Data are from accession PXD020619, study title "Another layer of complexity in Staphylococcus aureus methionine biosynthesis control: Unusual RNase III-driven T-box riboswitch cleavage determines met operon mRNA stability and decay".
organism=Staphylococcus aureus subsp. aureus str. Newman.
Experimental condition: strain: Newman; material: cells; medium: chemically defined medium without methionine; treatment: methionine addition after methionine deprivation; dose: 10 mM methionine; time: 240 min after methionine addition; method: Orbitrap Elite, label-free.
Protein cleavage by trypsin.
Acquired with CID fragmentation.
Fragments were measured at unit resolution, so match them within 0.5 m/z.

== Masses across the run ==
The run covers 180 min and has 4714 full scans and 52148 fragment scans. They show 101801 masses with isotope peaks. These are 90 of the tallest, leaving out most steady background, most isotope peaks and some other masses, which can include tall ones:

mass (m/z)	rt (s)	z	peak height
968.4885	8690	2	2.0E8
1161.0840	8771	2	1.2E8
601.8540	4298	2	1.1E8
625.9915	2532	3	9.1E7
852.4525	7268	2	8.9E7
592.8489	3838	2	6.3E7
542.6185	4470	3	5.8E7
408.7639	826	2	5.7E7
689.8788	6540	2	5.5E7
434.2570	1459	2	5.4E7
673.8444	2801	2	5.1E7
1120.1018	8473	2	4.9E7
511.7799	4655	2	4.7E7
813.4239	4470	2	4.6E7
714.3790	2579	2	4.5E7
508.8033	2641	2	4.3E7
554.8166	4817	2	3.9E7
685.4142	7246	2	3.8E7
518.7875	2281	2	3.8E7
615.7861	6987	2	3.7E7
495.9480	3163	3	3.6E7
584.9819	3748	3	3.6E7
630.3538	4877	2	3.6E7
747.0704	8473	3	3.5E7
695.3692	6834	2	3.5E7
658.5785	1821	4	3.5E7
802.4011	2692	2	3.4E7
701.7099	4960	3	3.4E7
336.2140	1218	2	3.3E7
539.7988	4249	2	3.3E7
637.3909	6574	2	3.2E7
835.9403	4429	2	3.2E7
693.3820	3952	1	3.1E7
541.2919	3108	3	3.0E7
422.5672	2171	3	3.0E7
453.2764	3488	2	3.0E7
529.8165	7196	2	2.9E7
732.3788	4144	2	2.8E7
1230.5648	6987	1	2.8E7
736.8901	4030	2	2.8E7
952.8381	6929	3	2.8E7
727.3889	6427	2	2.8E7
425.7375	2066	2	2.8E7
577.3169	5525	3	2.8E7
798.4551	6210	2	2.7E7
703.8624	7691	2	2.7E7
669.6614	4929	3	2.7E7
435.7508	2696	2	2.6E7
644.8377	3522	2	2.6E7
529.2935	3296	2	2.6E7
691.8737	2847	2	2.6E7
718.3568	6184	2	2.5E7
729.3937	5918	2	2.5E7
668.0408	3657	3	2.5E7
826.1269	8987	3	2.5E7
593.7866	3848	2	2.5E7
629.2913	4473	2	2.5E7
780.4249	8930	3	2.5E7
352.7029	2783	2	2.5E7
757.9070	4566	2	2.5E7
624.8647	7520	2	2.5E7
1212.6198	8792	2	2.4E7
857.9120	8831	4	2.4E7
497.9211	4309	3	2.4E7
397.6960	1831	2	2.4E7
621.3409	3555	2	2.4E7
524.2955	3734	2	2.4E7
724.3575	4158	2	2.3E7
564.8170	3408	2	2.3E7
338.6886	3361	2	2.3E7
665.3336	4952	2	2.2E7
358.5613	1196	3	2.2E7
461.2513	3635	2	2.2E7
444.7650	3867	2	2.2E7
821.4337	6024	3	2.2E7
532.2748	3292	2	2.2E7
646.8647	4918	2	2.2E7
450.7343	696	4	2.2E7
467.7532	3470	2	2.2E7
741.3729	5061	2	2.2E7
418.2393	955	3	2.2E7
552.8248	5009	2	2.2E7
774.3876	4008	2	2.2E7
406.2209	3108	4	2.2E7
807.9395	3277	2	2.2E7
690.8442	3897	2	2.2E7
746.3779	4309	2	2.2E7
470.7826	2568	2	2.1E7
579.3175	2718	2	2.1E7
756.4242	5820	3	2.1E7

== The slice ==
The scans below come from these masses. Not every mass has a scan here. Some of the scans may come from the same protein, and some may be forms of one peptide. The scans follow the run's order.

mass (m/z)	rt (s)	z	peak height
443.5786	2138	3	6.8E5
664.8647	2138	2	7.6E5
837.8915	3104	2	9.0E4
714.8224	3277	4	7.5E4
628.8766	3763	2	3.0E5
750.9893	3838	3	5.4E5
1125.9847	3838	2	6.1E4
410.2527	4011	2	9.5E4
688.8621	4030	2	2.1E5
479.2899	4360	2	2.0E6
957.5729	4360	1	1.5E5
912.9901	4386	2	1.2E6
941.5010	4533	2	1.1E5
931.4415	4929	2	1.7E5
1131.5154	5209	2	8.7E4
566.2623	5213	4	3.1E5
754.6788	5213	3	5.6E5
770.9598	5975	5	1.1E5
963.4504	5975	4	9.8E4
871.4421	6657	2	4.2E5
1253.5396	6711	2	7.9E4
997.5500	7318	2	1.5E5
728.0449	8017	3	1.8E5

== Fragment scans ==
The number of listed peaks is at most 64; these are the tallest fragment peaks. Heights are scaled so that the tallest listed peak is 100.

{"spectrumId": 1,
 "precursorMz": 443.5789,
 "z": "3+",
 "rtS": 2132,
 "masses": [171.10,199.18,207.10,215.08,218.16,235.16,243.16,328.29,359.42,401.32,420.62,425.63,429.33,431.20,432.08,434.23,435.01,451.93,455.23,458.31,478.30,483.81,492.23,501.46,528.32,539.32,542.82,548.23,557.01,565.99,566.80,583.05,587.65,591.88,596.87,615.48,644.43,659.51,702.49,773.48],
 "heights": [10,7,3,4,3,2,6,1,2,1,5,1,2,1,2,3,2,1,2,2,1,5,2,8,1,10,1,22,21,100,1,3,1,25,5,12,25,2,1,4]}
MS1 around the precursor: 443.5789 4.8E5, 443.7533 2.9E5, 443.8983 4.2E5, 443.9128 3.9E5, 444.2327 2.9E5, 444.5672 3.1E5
Possible identities:
#1 VVEVTVGHTPYK 99%
From: Immunodominant staphylococcal antigen B (isaB, Q9LAB5)
Peak assignments: 565.99 is y10++ | 615.48 is y11++ | 199.18 is b2 | 591.88 is b11++ | 492.23 is y9-H2O++ | 557.01 is y10-H2O++ | 583.05 is b11-H2O++ | 171.10 is a2 | 501.46 is y9++ or b10-H2O++

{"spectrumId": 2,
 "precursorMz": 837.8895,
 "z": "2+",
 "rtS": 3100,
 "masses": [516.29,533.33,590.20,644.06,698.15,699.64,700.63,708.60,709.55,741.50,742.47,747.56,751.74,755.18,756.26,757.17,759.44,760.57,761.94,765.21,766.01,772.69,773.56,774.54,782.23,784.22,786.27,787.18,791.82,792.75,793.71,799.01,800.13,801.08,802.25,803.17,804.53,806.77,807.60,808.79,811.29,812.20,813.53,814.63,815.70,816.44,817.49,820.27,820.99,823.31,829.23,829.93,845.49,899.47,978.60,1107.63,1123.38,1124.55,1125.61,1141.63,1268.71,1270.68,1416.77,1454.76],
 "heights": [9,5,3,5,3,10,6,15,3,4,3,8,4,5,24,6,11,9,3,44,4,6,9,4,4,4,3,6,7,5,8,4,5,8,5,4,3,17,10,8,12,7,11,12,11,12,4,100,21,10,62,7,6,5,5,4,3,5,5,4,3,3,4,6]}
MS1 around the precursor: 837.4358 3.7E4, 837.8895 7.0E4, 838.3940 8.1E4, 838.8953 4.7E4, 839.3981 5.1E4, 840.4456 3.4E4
Possible identities: no confident match

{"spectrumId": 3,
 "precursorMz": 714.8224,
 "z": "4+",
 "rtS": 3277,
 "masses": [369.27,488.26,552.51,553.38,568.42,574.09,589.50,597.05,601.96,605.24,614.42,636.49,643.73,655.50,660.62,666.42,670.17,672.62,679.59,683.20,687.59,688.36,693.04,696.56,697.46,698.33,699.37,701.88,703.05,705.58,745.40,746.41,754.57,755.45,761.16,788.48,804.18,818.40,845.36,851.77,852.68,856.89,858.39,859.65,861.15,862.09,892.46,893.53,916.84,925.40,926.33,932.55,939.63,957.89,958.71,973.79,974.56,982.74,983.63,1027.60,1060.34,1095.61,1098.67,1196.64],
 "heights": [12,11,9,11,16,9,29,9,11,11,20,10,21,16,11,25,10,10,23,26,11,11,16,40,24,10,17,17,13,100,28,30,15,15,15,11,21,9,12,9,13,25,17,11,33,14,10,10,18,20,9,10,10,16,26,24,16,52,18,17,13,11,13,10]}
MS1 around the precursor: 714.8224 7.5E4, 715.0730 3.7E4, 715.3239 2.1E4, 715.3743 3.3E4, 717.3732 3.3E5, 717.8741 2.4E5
Possible identities: no peptide assigned

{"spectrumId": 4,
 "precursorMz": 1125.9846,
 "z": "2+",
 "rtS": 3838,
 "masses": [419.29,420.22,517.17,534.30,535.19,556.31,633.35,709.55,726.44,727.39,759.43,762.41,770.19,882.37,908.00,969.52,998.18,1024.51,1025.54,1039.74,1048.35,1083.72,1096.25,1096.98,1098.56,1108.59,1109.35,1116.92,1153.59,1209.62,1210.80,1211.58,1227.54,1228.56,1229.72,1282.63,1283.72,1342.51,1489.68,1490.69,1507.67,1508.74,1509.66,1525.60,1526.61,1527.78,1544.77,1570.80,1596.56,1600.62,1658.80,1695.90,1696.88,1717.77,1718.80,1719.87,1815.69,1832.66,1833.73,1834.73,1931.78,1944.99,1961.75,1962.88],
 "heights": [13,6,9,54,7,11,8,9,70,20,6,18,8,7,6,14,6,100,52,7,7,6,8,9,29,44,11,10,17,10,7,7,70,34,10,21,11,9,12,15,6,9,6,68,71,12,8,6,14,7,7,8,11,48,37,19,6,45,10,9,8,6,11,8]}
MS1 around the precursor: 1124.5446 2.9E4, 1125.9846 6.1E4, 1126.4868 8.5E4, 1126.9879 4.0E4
Possible identities:
#1 RFDDVEFDEEQDAVHEDR 99%
From: 3-hydroxy-3-methylglutaryl coenzyme A synthase (mvaS, A0A0H3KAI2)
Peak assignments: 556.31 is y4 | 726.44 is y6 | 969.52 is y8 | 1098.56 is y9 | 1227.54 is y10 | 1342.51 is y11 | 1489.68 is y12 | 1717.77 is y14 | 534.30 is b4 | 633.35 is b5 | 762.41 is b6 | 1024.51 is b8 | 1153.59 is b9 | 1282.63 is b10 | 1525.60 is b12 | 1695.90 is b14 | 1961.75 is b16 | 1209.62 is y10-H2O | 1600.62 is y13-H2O | 517.17 is b4-NH3 | 1507.67 is b12-H2O | 1508.74 is b12-NH3 | 1944.99 is b16-NH3 | 419.29 is y3 or b3 | 1832.66 is y15 or b15 | 1116.92 is p-H2O++ | 535.19 is b4 13C | 727.39 is y6 13C | 1025.54 is b8 13C | 1210.80 is y10-H2O 13C | 1228.56 is y10 13C | 1283.72 is b10 13C | 1509.66 is b12-NH3 13C | 1526.61 is b12 13C | 1718.80 is y14 13C | 1962.88 is b16 13C

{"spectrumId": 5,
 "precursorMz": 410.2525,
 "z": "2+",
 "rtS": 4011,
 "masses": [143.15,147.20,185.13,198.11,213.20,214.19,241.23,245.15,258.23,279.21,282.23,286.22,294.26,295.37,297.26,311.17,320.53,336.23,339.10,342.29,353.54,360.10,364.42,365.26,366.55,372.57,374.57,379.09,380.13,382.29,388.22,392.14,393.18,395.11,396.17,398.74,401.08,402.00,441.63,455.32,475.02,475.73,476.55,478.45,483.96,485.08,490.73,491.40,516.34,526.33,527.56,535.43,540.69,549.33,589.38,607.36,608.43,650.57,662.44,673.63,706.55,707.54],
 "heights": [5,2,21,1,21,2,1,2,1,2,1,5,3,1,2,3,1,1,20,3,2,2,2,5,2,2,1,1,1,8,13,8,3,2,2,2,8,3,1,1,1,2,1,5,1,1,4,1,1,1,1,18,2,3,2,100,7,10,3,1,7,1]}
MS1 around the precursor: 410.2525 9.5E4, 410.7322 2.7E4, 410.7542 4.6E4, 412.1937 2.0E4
Possible identities:
#1 LVEIAFK 99%
From: ABC transporter permease protein (NWMN_0781, A0A0H3KF97)
Peak assignments: 294.26 is y2 | 365.26 is y3 | 478.45 is y4 | 607.36 is y5 | 706.55 is y6 | 213.20 is b2 | 342.29 is b3 | 589.38 is y5-H2O | 185.13 is a2 | 608.43 is y5 13C | 707.54 is y6 13C

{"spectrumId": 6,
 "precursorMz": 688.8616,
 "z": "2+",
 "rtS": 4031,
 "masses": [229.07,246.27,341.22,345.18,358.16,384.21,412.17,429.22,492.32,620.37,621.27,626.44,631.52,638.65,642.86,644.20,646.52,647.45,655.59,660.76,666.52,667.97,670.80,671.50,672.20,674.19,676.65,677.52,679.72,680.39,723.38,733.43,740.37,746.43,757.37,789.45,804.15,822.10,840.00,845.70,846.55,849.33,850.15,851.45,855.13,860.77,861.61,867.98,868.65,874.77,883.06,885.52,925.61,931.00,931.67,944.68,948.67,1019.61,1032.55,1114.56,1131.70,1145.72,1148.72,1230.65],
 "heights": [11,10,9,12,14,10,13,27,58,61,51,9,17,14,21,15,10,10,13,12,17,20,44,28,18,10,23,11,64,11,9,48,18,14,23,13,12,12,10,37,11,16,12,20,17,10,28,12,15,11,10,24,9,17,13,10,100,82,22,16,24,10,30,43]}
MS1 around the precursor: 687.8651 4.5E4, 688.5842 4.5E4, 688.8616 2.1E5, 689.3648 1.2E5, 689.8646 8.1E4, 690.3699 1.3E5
Possible identities:
#1 [+57.0215]-GNEASQLQFVVK 55%
From: Immunodominant staphylococcal antigen B (isaB, Q9LAB5), if the peptide is right
Peak assignments: 246.27 is y2 | 345.18 is y3 | 492.32 is y4 | 620.37 is y5 | 733.43 is y6 | 861.61 is y7 | 948.67 is y8 | 1019.61 is y9 | 1148.72 is y10 | 229.07 is b2 | 358.16 is b3 | 429.22 is b4 | 644.20 is b6 | 757.37 is b7 | 885.52 is b8 | 1032.55 is b9 | 1230.65 is b11 | 341.22 is b3-NH3 | 412.17 is b4-NH3 | 740.37 is b7-NH3 | 1114.56 is b10-NH3 | 1131.70 is b10 or y10-NH3 | 679.72 is p-H2O++

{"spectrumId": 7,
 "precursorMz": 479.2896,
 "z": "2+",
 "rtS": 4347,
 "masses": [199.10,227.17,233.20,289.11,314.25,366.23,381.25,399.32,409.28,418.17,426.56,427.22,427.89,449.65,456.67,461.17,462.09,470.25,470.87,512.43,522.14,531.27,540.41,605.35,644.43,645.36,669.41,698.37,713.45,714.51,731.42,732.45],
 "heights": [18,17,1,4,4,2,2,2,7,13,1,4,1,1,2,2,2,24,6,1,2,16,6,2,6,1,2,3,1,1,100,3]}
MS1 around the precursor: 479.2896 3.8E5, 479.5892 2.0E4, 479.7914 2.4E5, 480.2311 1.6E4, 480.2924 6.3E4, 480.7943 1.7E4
Possible identities:
#1 LISLLENR 99%
From: 3-hydroxy-3-methylglutaryl coenzyme A synthase (mvaS, A0A0H3KAI2)
Peak assignments: 289.11 is y2 | 418.17 is y3 | 531.27 is y4 | 644.43 is y5 | 731.42 is y6 | 366.23 is y6++ | 227.17 is b2 | 314.25 is b3 | 427.22 is b4 | 540.41 is b5 | 669.41 is b6 | 409.28 is b4-H2O | 199.10 is a2 | 470.25 is p-H2O++ | 645.36 is y5 13C | 732.45 is y6 13C

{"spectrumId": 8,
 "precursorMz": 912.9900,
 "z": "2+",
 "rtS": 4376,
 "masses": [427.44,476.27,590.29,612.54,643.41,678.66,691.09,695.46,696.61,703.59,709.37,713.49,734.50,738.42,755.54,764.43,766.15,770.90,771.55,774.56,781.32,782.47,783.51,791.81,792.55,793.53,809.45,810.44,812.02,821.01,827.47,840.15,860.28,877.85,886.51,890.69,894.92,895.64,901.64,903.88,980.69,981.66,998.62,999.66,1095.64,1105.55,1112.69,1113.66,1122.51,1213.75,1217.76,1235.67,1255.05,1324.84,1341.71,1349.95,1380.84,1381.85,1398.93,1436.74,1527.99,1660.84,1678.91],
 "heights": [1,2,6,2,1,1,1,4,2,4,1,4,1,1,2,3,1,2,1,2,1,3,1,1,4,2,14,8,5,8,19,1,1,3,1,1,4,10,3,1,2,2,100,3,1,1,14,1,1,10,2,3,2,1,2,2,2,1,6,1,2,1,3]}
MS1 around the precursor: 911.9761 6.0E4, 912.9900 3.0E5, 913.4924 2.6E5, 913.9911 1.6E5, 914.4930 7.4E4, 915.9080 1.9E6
Possible identities:
#1 AILEGQTNPPTLNSEIK 99%
From: Uncharacterized protein (NWMN_0976, A0A0H3KFQ9)
Peak assignments: 476.27 is y4 | 590.29 is y5 | 703.59 is y6 | 901.64 is y8 | 998.62 is y9 | 1112.69 is y10 | 1213.75 is y11 | 1398.93 is y13 | 764.43 is y14++ | 821.01 is y15++ | 877.85 is y16++ | 612.54 is b6 | 713.49 is b7 | 827.47 is b8 | 1235.67 is b12 | 1678.91 is b16 | 981.66 is y9-NH3 | 1380.84 is y13-H2O | 755.54 is y14-H2O++ | 812.02 is y15-H2O++ | 695.46 is b7-H2O | 809.45 is b8-H2O | 1217.76 is b12-H2O | 810.44 is b8-H2O 13C | 999.66 is y9 13C | 1113.66 is y10 13C

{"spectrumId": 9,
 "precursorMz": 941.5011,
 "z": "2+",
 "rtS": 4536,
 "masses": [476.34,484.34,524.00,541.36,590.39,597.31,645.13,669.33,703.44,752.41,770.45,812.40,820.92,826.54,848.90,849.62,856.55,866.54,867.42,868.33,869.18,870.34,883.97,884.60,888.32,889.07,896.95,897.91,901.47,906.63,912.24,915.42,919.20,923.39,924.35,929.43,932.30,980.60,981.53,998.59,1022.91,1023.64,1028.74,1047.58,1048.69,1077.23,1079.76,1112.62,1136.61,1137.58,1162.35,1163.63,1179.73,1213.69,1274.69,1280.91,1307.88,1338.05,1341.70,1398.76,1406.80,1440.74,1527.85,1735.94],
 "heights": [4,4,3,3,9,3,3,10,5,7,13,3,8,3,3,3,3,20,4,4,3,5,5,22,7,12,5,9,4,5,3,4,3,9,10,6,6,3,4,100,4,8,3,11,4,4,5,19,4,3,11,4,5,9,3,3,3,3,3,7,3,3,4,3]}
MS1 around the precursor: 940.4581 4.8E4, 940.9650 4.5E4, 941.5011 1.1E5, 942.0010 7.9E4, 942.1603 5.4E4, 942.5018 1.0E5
Against scan 8, the neutral mass is about 57.02 Da heavier. Shared peaks include that scan's y5, y6, y8, y9, y10, y11, y13 and y15++. Moved by the same mass: that scan's b6 to 669.33, b7 to 770.45.
Possible identities:
#1 [+57.0215]-AILEGQTNPPTLNSEIK 70%
From: Uncharacterized protein (NWMN_0976, A0A0H3KFQ9), if the peptide is right
Peak assignments: 476.34 is y4 | 590.39 is y5 | 703.44 is y6 | 901.47 is y8 | 998.59 is y9 | 1112.62 is y10 | 1213.69 is y11 | 1341.70 is y12 | 1398.76 is y13 | 1527.85 is y14 | 820.92 is y15++ | 484.34 is b4 | 541.36 is b5 | 669.33 is b6 | 770.45 is b7 | 1179.73 is b11 | 1406.80 is b13 | 980.60 is y9-H2O | 752.41 is b7-H2O | 866.54 is b8-H2O | 1274.69 is b12-H2O | 856.55 is a8 | 884.60 is b8 or y8-NH3

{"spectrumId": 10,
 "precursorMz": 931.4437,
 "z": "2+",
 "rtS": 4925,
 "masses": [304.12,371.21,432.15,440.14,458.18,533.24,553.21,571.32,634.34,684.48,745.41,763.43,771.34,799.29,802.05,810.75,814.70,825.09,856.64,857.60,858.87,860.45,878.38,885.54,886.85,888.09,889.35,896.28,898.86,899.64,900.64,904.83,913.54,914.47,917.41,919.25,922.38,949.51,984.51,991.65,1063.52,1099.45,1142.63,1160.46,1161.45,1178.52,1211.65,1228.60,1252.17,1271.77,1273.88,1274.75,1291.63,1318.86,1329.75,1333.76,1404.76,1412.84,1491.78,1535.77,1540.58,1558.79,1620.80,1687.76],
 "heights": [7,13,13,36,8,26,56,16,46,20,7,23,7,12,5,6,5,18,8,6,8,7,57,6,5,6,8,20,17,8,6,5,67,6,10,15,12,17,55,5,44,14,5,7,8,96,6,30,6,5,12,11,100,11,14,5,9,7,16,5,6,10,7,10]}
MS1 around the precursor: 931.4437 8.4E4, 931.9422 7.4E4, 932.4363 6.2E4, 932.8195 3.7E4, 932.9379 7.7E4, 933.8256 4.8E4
Possible identities:
#1 [+57.0215]-ALESIIDNADETTQER 75%
From: 3-hydroxy-3-methylglutaryl coenzyme A synthase (mvaS, A0A0H3KAI2), if the peptide is right
Peak assignments: 304.12 is y2 | 432.15 is y3 | 533.24 is y4 | 634.34 is y5 | 763.43 is y6 | 878.38 is y7 | 949.51 is y8 | 1063.52 is y9 | 1178.52 is y10 | 1291.63 is y11 | 1404.76 is y12 | 1491.78 is y13 | 1620.80 is y14 | 371.21 is b3 | 458.18 is b4 | 571.32 is b5 | 684.48 is b6 | 799.29 is b7 | 913.54 is b8 | 984.51 is b9 | 1099.45 is b10 | 1228.60 is b11 | 1329.75 is b12 | 1558.79 is b14 | 1687.76 is b15 | 745.41 is y6-H2O | 860.45 is y7-H2O | 1160.46 is y10-H2O | 1161.45 is y10-NH3 | 802.05 is y14-H2O++ | 440.14 is b4-H2O | 553.21 is b5-H2O | 1211.65 is b11-NH3 | 885.54 is a8 | 922.38 is p-H2O++ | 914.47 is b8 13C

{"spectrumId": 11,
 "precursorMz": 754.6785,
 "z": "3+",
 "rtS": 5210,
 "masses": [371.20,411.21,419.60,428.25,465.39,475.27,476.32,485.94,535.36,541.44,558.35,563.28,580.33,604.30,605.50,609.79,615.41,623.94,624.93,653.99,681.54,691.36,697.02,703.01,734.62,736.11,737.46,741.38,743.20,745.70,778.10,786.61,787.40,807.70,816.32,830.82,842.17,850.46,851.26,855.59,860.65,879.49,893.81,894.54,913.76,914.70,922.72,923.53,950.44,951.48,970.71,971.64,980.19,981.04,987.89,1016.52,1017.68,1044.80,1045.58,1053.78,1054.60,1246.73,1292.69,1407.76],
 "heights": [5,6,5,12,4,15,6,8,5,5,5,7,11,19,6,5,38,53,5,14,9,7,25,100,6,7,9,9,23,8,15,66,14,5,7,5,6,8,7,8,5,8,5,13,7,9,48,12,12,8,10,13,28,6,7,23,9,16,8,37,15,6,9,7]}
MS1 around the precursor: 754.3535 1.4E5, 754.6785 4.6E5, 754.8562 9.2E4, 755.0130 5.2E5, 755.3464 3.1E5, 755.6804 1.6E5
Possible identities:
#1 GVFDGSKPIDFEDNHEWNR 99%
From: Uncharacterized protein (NWMN_0976, A0A0H3KFQ9)
Peak assignments: 475.27 is y3 | 604.30 is y4 | 741.38 is y5 | 371.20 is y5++ | 855.59 is y6 | 428.25 is y6++ | 485.94 is y7++ | 1246.73 is y9 | 623.94 is y9++ | 681.54 is y10++ | 786.61 is y12++ | 850.46 is y13++ | 922.72 is y15++ | 615.41 is y15+++ | 980.19 is y16++ | 653.99 is y16+++ | 1053.78 is y17++ | 703.01 is y17+++ | 563.28 is b6 | 691.36 is b7 | 1016.52 is b10 | 1292.69 is b12 | 1407.76 is b13 | 1044.80 is b18++ or y17-H2O++ | 1017.68 is b10 13C

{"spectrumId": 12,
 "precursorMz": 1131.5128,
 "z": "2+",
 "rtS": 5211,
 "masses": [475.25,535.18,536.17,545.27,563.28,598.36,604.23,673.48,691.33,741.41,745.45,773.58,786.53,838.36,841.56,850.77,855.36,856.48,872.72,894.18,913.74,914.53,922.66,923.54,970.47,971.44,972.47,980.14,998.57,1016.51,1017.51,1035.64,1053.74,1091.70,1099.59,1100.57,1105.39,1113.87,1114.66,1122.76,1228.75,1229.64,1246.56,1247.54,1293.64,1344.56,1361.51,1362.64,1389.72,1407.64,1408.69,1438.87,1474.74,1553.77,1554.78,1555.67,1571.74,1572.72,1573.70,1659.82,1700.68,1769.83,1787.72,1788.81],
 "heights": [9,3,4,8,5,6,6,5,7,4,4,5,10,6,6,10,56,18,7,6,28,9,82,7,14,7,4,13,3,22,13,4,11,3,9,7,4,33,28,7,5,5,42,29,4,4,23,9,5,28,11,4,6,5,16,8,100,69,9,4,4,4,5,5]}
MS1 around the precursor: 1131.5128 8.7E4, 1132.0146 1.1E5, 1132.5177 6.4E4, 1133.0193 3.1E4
Same neutral mass as scan 11, in a different charge state and at about the same time. Shared peaks include that scan's y5, y6, y9, y12++, y13++, y15++, y16++ and y17++.
Possible identities:
#1 GVFDGSKPIDFEDNHEWNR 99%
From: Uncharacterized protein (NWMN_0976, A0A0H3KFQ9)
Peak assignments: 475.25 is y3 | 604.23 is y4 | 741.41 is y5 | 855.36 is y6 | 970.47 is y7 | 1099.59 is y8 | 1246.56 is y9 | 1361.51 is y10 | 1474.74 is y11 | 1571.74 is y12 | 786.53 is y12++ | 850.77 is y13++ | 922.66 is y15++ | 980.14 is y16++ | 1053.74 is y17++ | 563.28 is b6 | 691.33 is b7 | 1016.51 is b10 | 1407.64 is b13 | 1787.72 is b16 | 838.36 is y6-NH3 | 1229.64 is y9-NH3 | 1344.56 is y10-NH3 | 1553.77 is y12-H2O | 545.27 is b6-H2O | 673.48 is b7-H2O | 998.57 is b10-H2O | 1389.72 is b13-H2O | 535.18 is a6 | 1122.76 is p-H2O++ | 856.48 is y6 13C | 971.44 is y7 13C | 1017.51 is b10 13C | 1100.57 is y8 13C | 1247.54 is y9 13C | 1362.64 is y10 13C | 1408.69 is b13 13C | 1572.72 is y12 13C | 1788.81 is b16 13C

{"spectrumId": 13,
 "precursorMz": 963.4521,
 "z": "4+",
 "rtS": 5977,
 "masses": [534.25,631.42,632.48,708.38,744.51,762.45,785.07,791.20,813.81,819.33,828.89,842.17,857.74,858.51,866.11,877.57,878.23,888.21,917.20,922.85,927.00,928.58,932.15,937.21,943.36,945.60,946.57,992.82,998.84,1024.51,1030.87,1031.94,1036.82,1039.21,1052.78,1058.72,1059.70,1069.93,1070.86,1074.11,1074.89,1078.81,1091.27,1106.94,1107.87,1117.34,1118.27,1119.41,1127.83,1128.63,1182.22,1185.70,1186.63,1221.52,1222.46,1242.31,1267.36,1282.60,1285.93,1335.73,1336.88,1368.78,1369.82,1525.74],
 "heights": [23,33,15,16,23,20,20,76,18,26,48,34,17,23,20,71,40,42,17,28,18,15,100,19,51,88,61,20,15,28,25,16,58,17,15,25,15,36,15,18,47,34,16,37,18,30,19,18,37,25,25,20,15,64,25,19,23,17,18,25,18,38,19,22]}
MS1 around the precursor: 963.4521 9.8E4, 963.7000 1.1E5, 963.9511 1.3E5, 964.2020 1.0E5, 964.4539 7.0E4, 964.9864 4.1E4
Relative to scan 4, the neutral mass is about 1599.82 Da heavier. The peaks in common include scan 4's b4, b6, b8, b10 and b12.
Possible identities:
#1 RFDDVEFDEEQDAVHEDRHIFYLSNIENNVR 99%
From: 3-hydroxy-3-methylglutaryl coenzyme A synthase (mvaS, A0A0H3KAI2)
Peak assignments: 631.42 is y5 | 744.51 is y6 | 858.51 is y7 | 945.60 is y8 | 1058.72 is y9 | 1368.78 is y11 | 888.21 is y14++ | 1078.81 is y17++ | 943.36 is y23+++ | 1106.94 is y27+++ | 534.25 is b4 | 762.45 is b6 | 1024.51 is b8 | 1282.60 is b10 | 1525.74 is b12 | 917.20 is b15++ | 1039.21 is b17++ | 1185.70 is b19++ | 1242.31 is b20++ | 877.57 is b21+++ | 932.15 is b22+++ | 998.84 is b24+++ | 1036.82 is b25+++ | 1117.34 is b18++ or b27+++ | 1221.52 is y20++ or y10 | 632.48 is y5 13C | 946.57 is y8 13C | 1059.70 is y9 13C | 1369.82 is y11 13C

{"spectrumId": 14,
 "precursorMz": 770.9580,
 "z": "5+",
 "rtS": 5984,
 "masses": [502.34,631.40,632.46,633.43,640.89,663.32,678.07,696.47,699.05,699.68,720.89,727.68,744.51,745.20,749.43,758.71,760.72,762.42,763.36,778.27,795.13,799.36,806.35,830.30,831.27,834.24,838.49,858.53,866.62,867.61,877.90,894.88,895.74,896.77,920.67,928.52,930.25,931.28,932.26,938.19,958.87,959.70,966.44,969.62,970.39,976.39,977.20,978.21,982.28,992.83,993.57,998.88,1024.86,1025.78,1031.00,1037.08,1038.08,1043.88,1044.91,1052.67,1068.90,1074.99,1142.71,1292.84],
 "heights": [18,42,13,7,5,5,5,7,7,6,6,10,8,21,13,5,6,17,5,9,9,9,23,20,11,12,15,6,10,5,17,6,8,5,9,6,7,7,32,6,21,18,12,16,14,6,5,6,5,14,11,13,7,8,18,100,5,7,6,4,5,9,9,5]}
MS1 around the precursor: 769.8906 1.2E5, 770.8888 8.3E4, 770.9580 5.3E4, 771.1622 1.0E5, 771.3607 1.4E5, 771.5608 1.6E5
The same neutral mass as scan 13, at another charge and at about the same time. Recurring here: that scan's b6, y5, y6 and y7.
Possible identities:
#1 RFDDVEFDEEQDAVHEDRHIFYLSNIENNVR 90%
From: 3-hydroxy-3-methylglutaryl coenzyme A synthase (mvaS, A0A0H3KAI2)
Peak assignments: 502.34 is y4 | 631.40 is y5 | 744.51 is y6 | 858.53 is y7 | 762.42 is b6 | 969.62 is b23+++ | 928.52 is y8-NH3 | 745.20 is b18+++ or b6-NH3 | 632.46 is y5 13C

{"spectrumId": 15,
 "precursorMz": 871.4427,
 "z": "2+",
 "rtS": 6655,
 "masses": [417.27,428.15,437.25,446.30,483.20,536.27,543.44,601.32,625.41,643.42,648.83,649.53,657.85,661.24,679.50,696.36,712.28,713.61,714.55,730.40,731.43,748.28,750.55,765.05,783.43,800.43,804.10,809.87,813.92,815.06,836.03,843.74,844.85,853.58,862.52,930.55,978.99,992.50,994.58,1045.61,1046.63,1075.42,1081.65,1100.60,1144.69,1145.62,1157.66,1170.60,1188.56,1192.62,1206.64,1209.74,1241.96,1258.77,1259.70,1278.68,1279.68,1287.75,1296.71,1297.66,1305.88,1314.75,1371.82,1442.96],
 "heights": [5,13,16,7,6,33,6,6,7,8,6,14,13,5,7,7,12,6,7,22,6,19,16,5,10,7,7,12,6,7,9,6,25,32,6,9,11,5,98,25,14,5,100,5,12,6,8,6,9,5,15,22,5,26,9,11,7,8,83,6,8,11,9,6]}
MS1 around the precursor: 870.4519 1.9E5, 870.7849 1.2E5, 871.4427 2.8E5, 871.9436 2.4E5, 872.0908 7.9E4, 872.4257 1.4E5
Possible identities:
#1 ASSSISQSPFTIVFDR 99%
From: Amino acid permease (NWMN_1245, A0A0H3KCK4)
Peak assignments: 437.25 is y3 | 536.27 is y4 | 649.53 is y5 | 750.55 is y6 | 994.58 is y8 | 1081.65 is y9 | 1209.74 is y10 | 1296.71 is y11 | 648.83 is y11++ | 836.03 is y15++ | 446.30 is b5 | 661.24 is b7 | 748.28 is b8 | 992.50 is b10 | 1206.64 is b12 | 1192.62 is y10-NH3 | 1278.68 is y11-H2O | 783.43 is y14-H2O++ | 428.15 is b5-H2O | 643.42 is b7-H2O | 730.40 is b8-H2O | 1188.56 is b12-H2O | 1287.75 is b13-H2O | 862.52 is p-H2O++ | 1297.66 is y11 13C

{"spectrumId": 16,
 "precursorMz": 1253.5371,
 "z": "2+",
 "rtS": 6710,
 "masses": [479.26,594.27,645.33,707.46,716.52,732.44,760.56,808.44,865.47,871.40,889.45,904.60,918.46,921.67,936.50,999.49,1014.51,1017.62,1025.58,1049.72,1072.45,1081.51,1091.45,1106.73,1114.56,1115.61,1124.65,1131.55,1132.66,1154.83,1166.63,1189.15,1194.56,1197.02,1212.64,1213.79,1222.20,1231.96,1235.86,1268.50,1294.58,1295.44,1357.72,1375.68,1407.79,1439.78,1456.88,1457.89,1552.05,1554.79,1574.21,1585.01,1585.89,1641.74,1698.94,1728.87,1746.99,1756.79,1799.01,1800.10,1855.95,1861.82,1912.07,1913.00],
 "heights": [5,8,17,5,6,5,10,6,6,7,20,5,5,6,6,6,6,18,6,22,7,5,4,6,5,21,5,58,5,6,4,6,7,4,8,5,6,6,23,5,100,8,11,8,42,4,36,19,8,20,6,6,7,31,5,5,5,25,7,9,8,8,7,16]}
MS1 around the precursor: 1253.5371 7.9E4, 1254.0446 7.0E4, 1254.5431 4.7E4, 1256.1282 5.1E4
Possible identities:
#1 LYSDN[+0.9840]GVDSFIYNQEDGYSYR 98%
From: Uncharacterized protein (NWMN_0976, A0A0H3KFQ9)
Peak assignments: 645.33 is y5 | 760.56 is y6 | 889.45 is y7 | 1017.62 is y8 | 1131.55 is y9 | 1294.58 is y10 | 1407.79 is y11 | 1554.79 is y12 | 1641.74 is y13 | 1756.79 is y14 | 1855.95 is y15 | 1913.00 is y16 | 1014.51 is y17++ | 1115.61 is y19++ | 1197.02 is y20++ | 479.26 is b4 | 594.27 is b5 | 865.47 is b8 | 1212.64 is b11 | 1375.68 is b12 | 1861.82 is b16 | 871.40 is y7-H2O | 999.49 is y8-H2O | 1114.56 is y9-NH3 | 732.44 is b7-H2O | 1081.51 is b10-H2O | 1194.56 is b11-H2O | 1357.72 is b12-H2O | 1728.87 is b15-H2O | 1132.66 is y9 13C | 1213.79 is b11 13C | 1295.44 is y10 13C

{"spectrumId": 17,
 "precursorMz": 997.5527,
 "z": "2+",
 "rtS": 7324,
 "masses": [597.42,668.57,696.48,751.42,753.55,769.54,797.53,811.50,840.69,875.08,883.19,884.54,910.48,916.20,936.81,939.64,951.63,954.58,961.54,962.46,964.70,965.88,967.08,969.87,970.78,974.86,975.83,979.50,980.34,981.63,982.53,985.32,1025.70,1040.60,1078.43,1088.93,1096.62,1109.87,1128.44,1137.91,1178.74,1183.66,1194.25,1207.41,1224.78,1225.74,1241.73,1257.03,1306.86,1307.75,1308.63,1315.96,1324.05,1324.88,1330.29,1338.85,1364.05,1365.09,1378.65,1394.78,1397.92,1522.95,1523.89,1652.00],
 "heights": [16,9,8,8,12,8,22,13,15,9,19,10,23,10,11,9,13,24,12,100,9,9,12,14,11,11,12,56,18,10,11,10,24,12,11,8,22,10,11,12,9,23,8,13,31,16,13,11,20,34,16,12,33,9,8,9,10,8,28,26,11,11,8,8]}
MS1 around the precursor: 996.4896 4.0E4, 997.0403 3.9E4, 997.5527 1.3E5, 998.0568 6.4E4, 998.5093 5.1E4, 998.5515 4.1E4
Possible identities:
#1 AVILTSLLSAANSGVYTTGR 90%
From: Amino acid permease (NWMN_1245, A0A0H3KCK4)
Peak assignments: 597.42 is y5 | 696.48 is y6 | 753.55 is y7 | 840.69 is y8 | 954.58 is y9 | 1025.70 is y10 | 1096.62 is y11 | 1183.66 is y12 | 962.46 is y19++ | 811.50 is b8 | 969.87 is b10 | 1040.60 is b11 | 1241.73 is b13 | 1397.92 is b15 | 951.63 is b10-H2O | 1224.78 is b13-NH3 | 1225.74 is b13-NH3 13C

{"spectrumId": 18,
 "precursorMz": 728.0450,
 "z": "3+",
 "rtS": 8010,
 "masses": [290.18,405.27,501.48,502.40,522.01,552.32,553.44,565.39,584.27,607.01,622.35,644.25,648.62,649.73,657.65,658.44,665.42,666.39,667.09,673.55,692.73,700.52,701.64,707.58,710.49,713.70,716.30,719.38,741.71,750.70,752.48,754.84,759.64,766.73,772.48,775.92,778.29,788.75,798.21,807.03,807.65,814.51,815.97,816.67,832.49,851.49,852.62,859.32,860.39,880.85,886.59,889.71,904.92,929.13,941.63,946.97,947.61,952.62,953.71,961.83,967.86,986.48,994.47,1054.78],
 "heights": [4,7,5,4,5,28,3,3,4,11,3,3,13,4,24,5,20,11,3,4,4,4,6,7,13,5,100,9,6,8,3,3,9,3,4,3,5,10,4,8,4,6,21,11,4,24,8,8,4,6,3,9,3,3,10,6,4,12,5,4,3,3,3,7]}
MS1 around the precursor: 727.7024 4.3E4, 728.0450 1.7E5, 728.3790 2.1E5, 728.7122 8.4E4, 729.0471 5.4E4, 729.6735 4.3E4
Possible identities:
#1 GAVKFPITLDSTTWIFDDR 99%
From: Uncharacterized protein (NWMN_0976, A0A0H3KFQ9)
Peak assignments: 290.18 is y2 | 405.27 is y3 | 552.32 is y4 | 665.42 is y5 | 851.49 is y6 | 952.62 is y7 | 814.51 is b8 | 522.01 is b10++ | 565.39 is b11++ | 759.64 is b14++ | 815.97 is b15++ | 889.71 is b16++ | 607.01 is b12-H2O++ | 657.65 is b13-H2O++ | 553.44 is y4 13C | 852.62 is y6 13C | 953.71 is y7 13C

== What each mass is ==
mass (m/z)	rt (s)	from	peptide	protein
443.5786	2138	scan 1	VVEVTVGHTPYK	isaB
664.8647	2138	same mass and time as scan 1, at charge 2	VVEVTVGHTPYK	isaB
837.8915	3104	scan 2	unknown	-
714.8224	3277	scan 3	unknown	-
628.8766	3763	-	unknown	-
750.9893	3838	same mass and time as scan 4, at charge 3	RFDDVEFDEEQDAVHEDR	mvaS
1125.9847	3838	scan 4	RFDDVEFDEEQDAVHEDR	mvaS
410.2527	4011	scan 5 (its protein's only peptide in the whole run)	LVEIAFK	ABC transporter permease protein (A0A0H3KF97) (rests on one peptide)
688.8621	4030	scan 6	[+57.0215]-GNEASQLQFVVK (uncertain)	isaB, if the peptide is right
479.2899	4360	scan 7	LISLLENR	mvaS
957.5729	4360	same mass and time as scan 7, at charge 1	LISLLENR	mvaS
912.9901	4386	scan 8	AILEGQTNPPTLNSEIK	Uncharacterized protein (A0A0H3KFQ9)
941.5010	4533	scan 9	[+57.0215]-AILEGQTNPPTLNSEIK (uncertain)	Uncharacterized protein (A0A0H3KFQ9), if the peptide is right
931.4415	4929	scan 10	[+57.0215]-ALESIIDNADETTQER (uncertain)	mvaS, if the peptide is right
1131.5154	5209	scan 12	GVFDGSKPIDFEDNHEWNR	Uncharacterized protein (A0A0H3KFQ9)
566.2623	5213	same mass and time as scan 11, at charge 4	GVFDGSKPIDFEDNHEWNR	Uncharacterized protein (A0A0H3KFQ9)
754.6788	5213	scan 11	GVFDGSKPIDFEDNHEWNR	Uncharacterized protein (A0A0H3KFQ9)
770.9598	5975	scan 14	RFDDVEFDEEQDAVHEDRHIFYLSNIENNVR	mvaS
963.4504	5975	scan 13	RFDDVEFDEEQDAVHEDRHIFYLSNIENNVR	mvaS
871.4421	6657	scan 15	ASSSISQSPFTIVFDR	Amino acid permease (A0A0H3KCK4)
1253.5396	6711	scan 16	LYSDN[+0.9840]GVDSFIYNQEDGYSYR	Uncharacterized protein (A0A0H3KFQ9)
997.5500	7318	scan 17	AVILTSLLSAANSGVYTTGR	Amino acid permease (A0A0H3KCK4)
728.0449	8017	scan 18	GAVKFPITLDSTTWIFDDR	Uncharacterized protein (A0A0H3KFQ9)

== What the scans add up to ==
- Scans 4, 7, 13 and 14: 3 peptides of 3-hydroxy-3-methylglutaryl coenzyme A synthase (mvaS, A0A0H3KAI2). These scans cover residues 285-292 and 352-382 of its 388 residues. Scan 10 may belong here too.
- Scans 8, 11, 12, 16 and 18: 4 peptides of Uncharacterized protein (NWMN_0976, A0A0H3KFQ9). These scans cover residues 6-24, 34-69 and 130-150 of its 160 residues. Scan 9 may belong here too.
- Scans 15 and 17: 2 peptides of Amino acid permease (NWMN_1245, A0A0H3KCK4). These scans cover residues 268-283 and 295-314 of its 484 residues.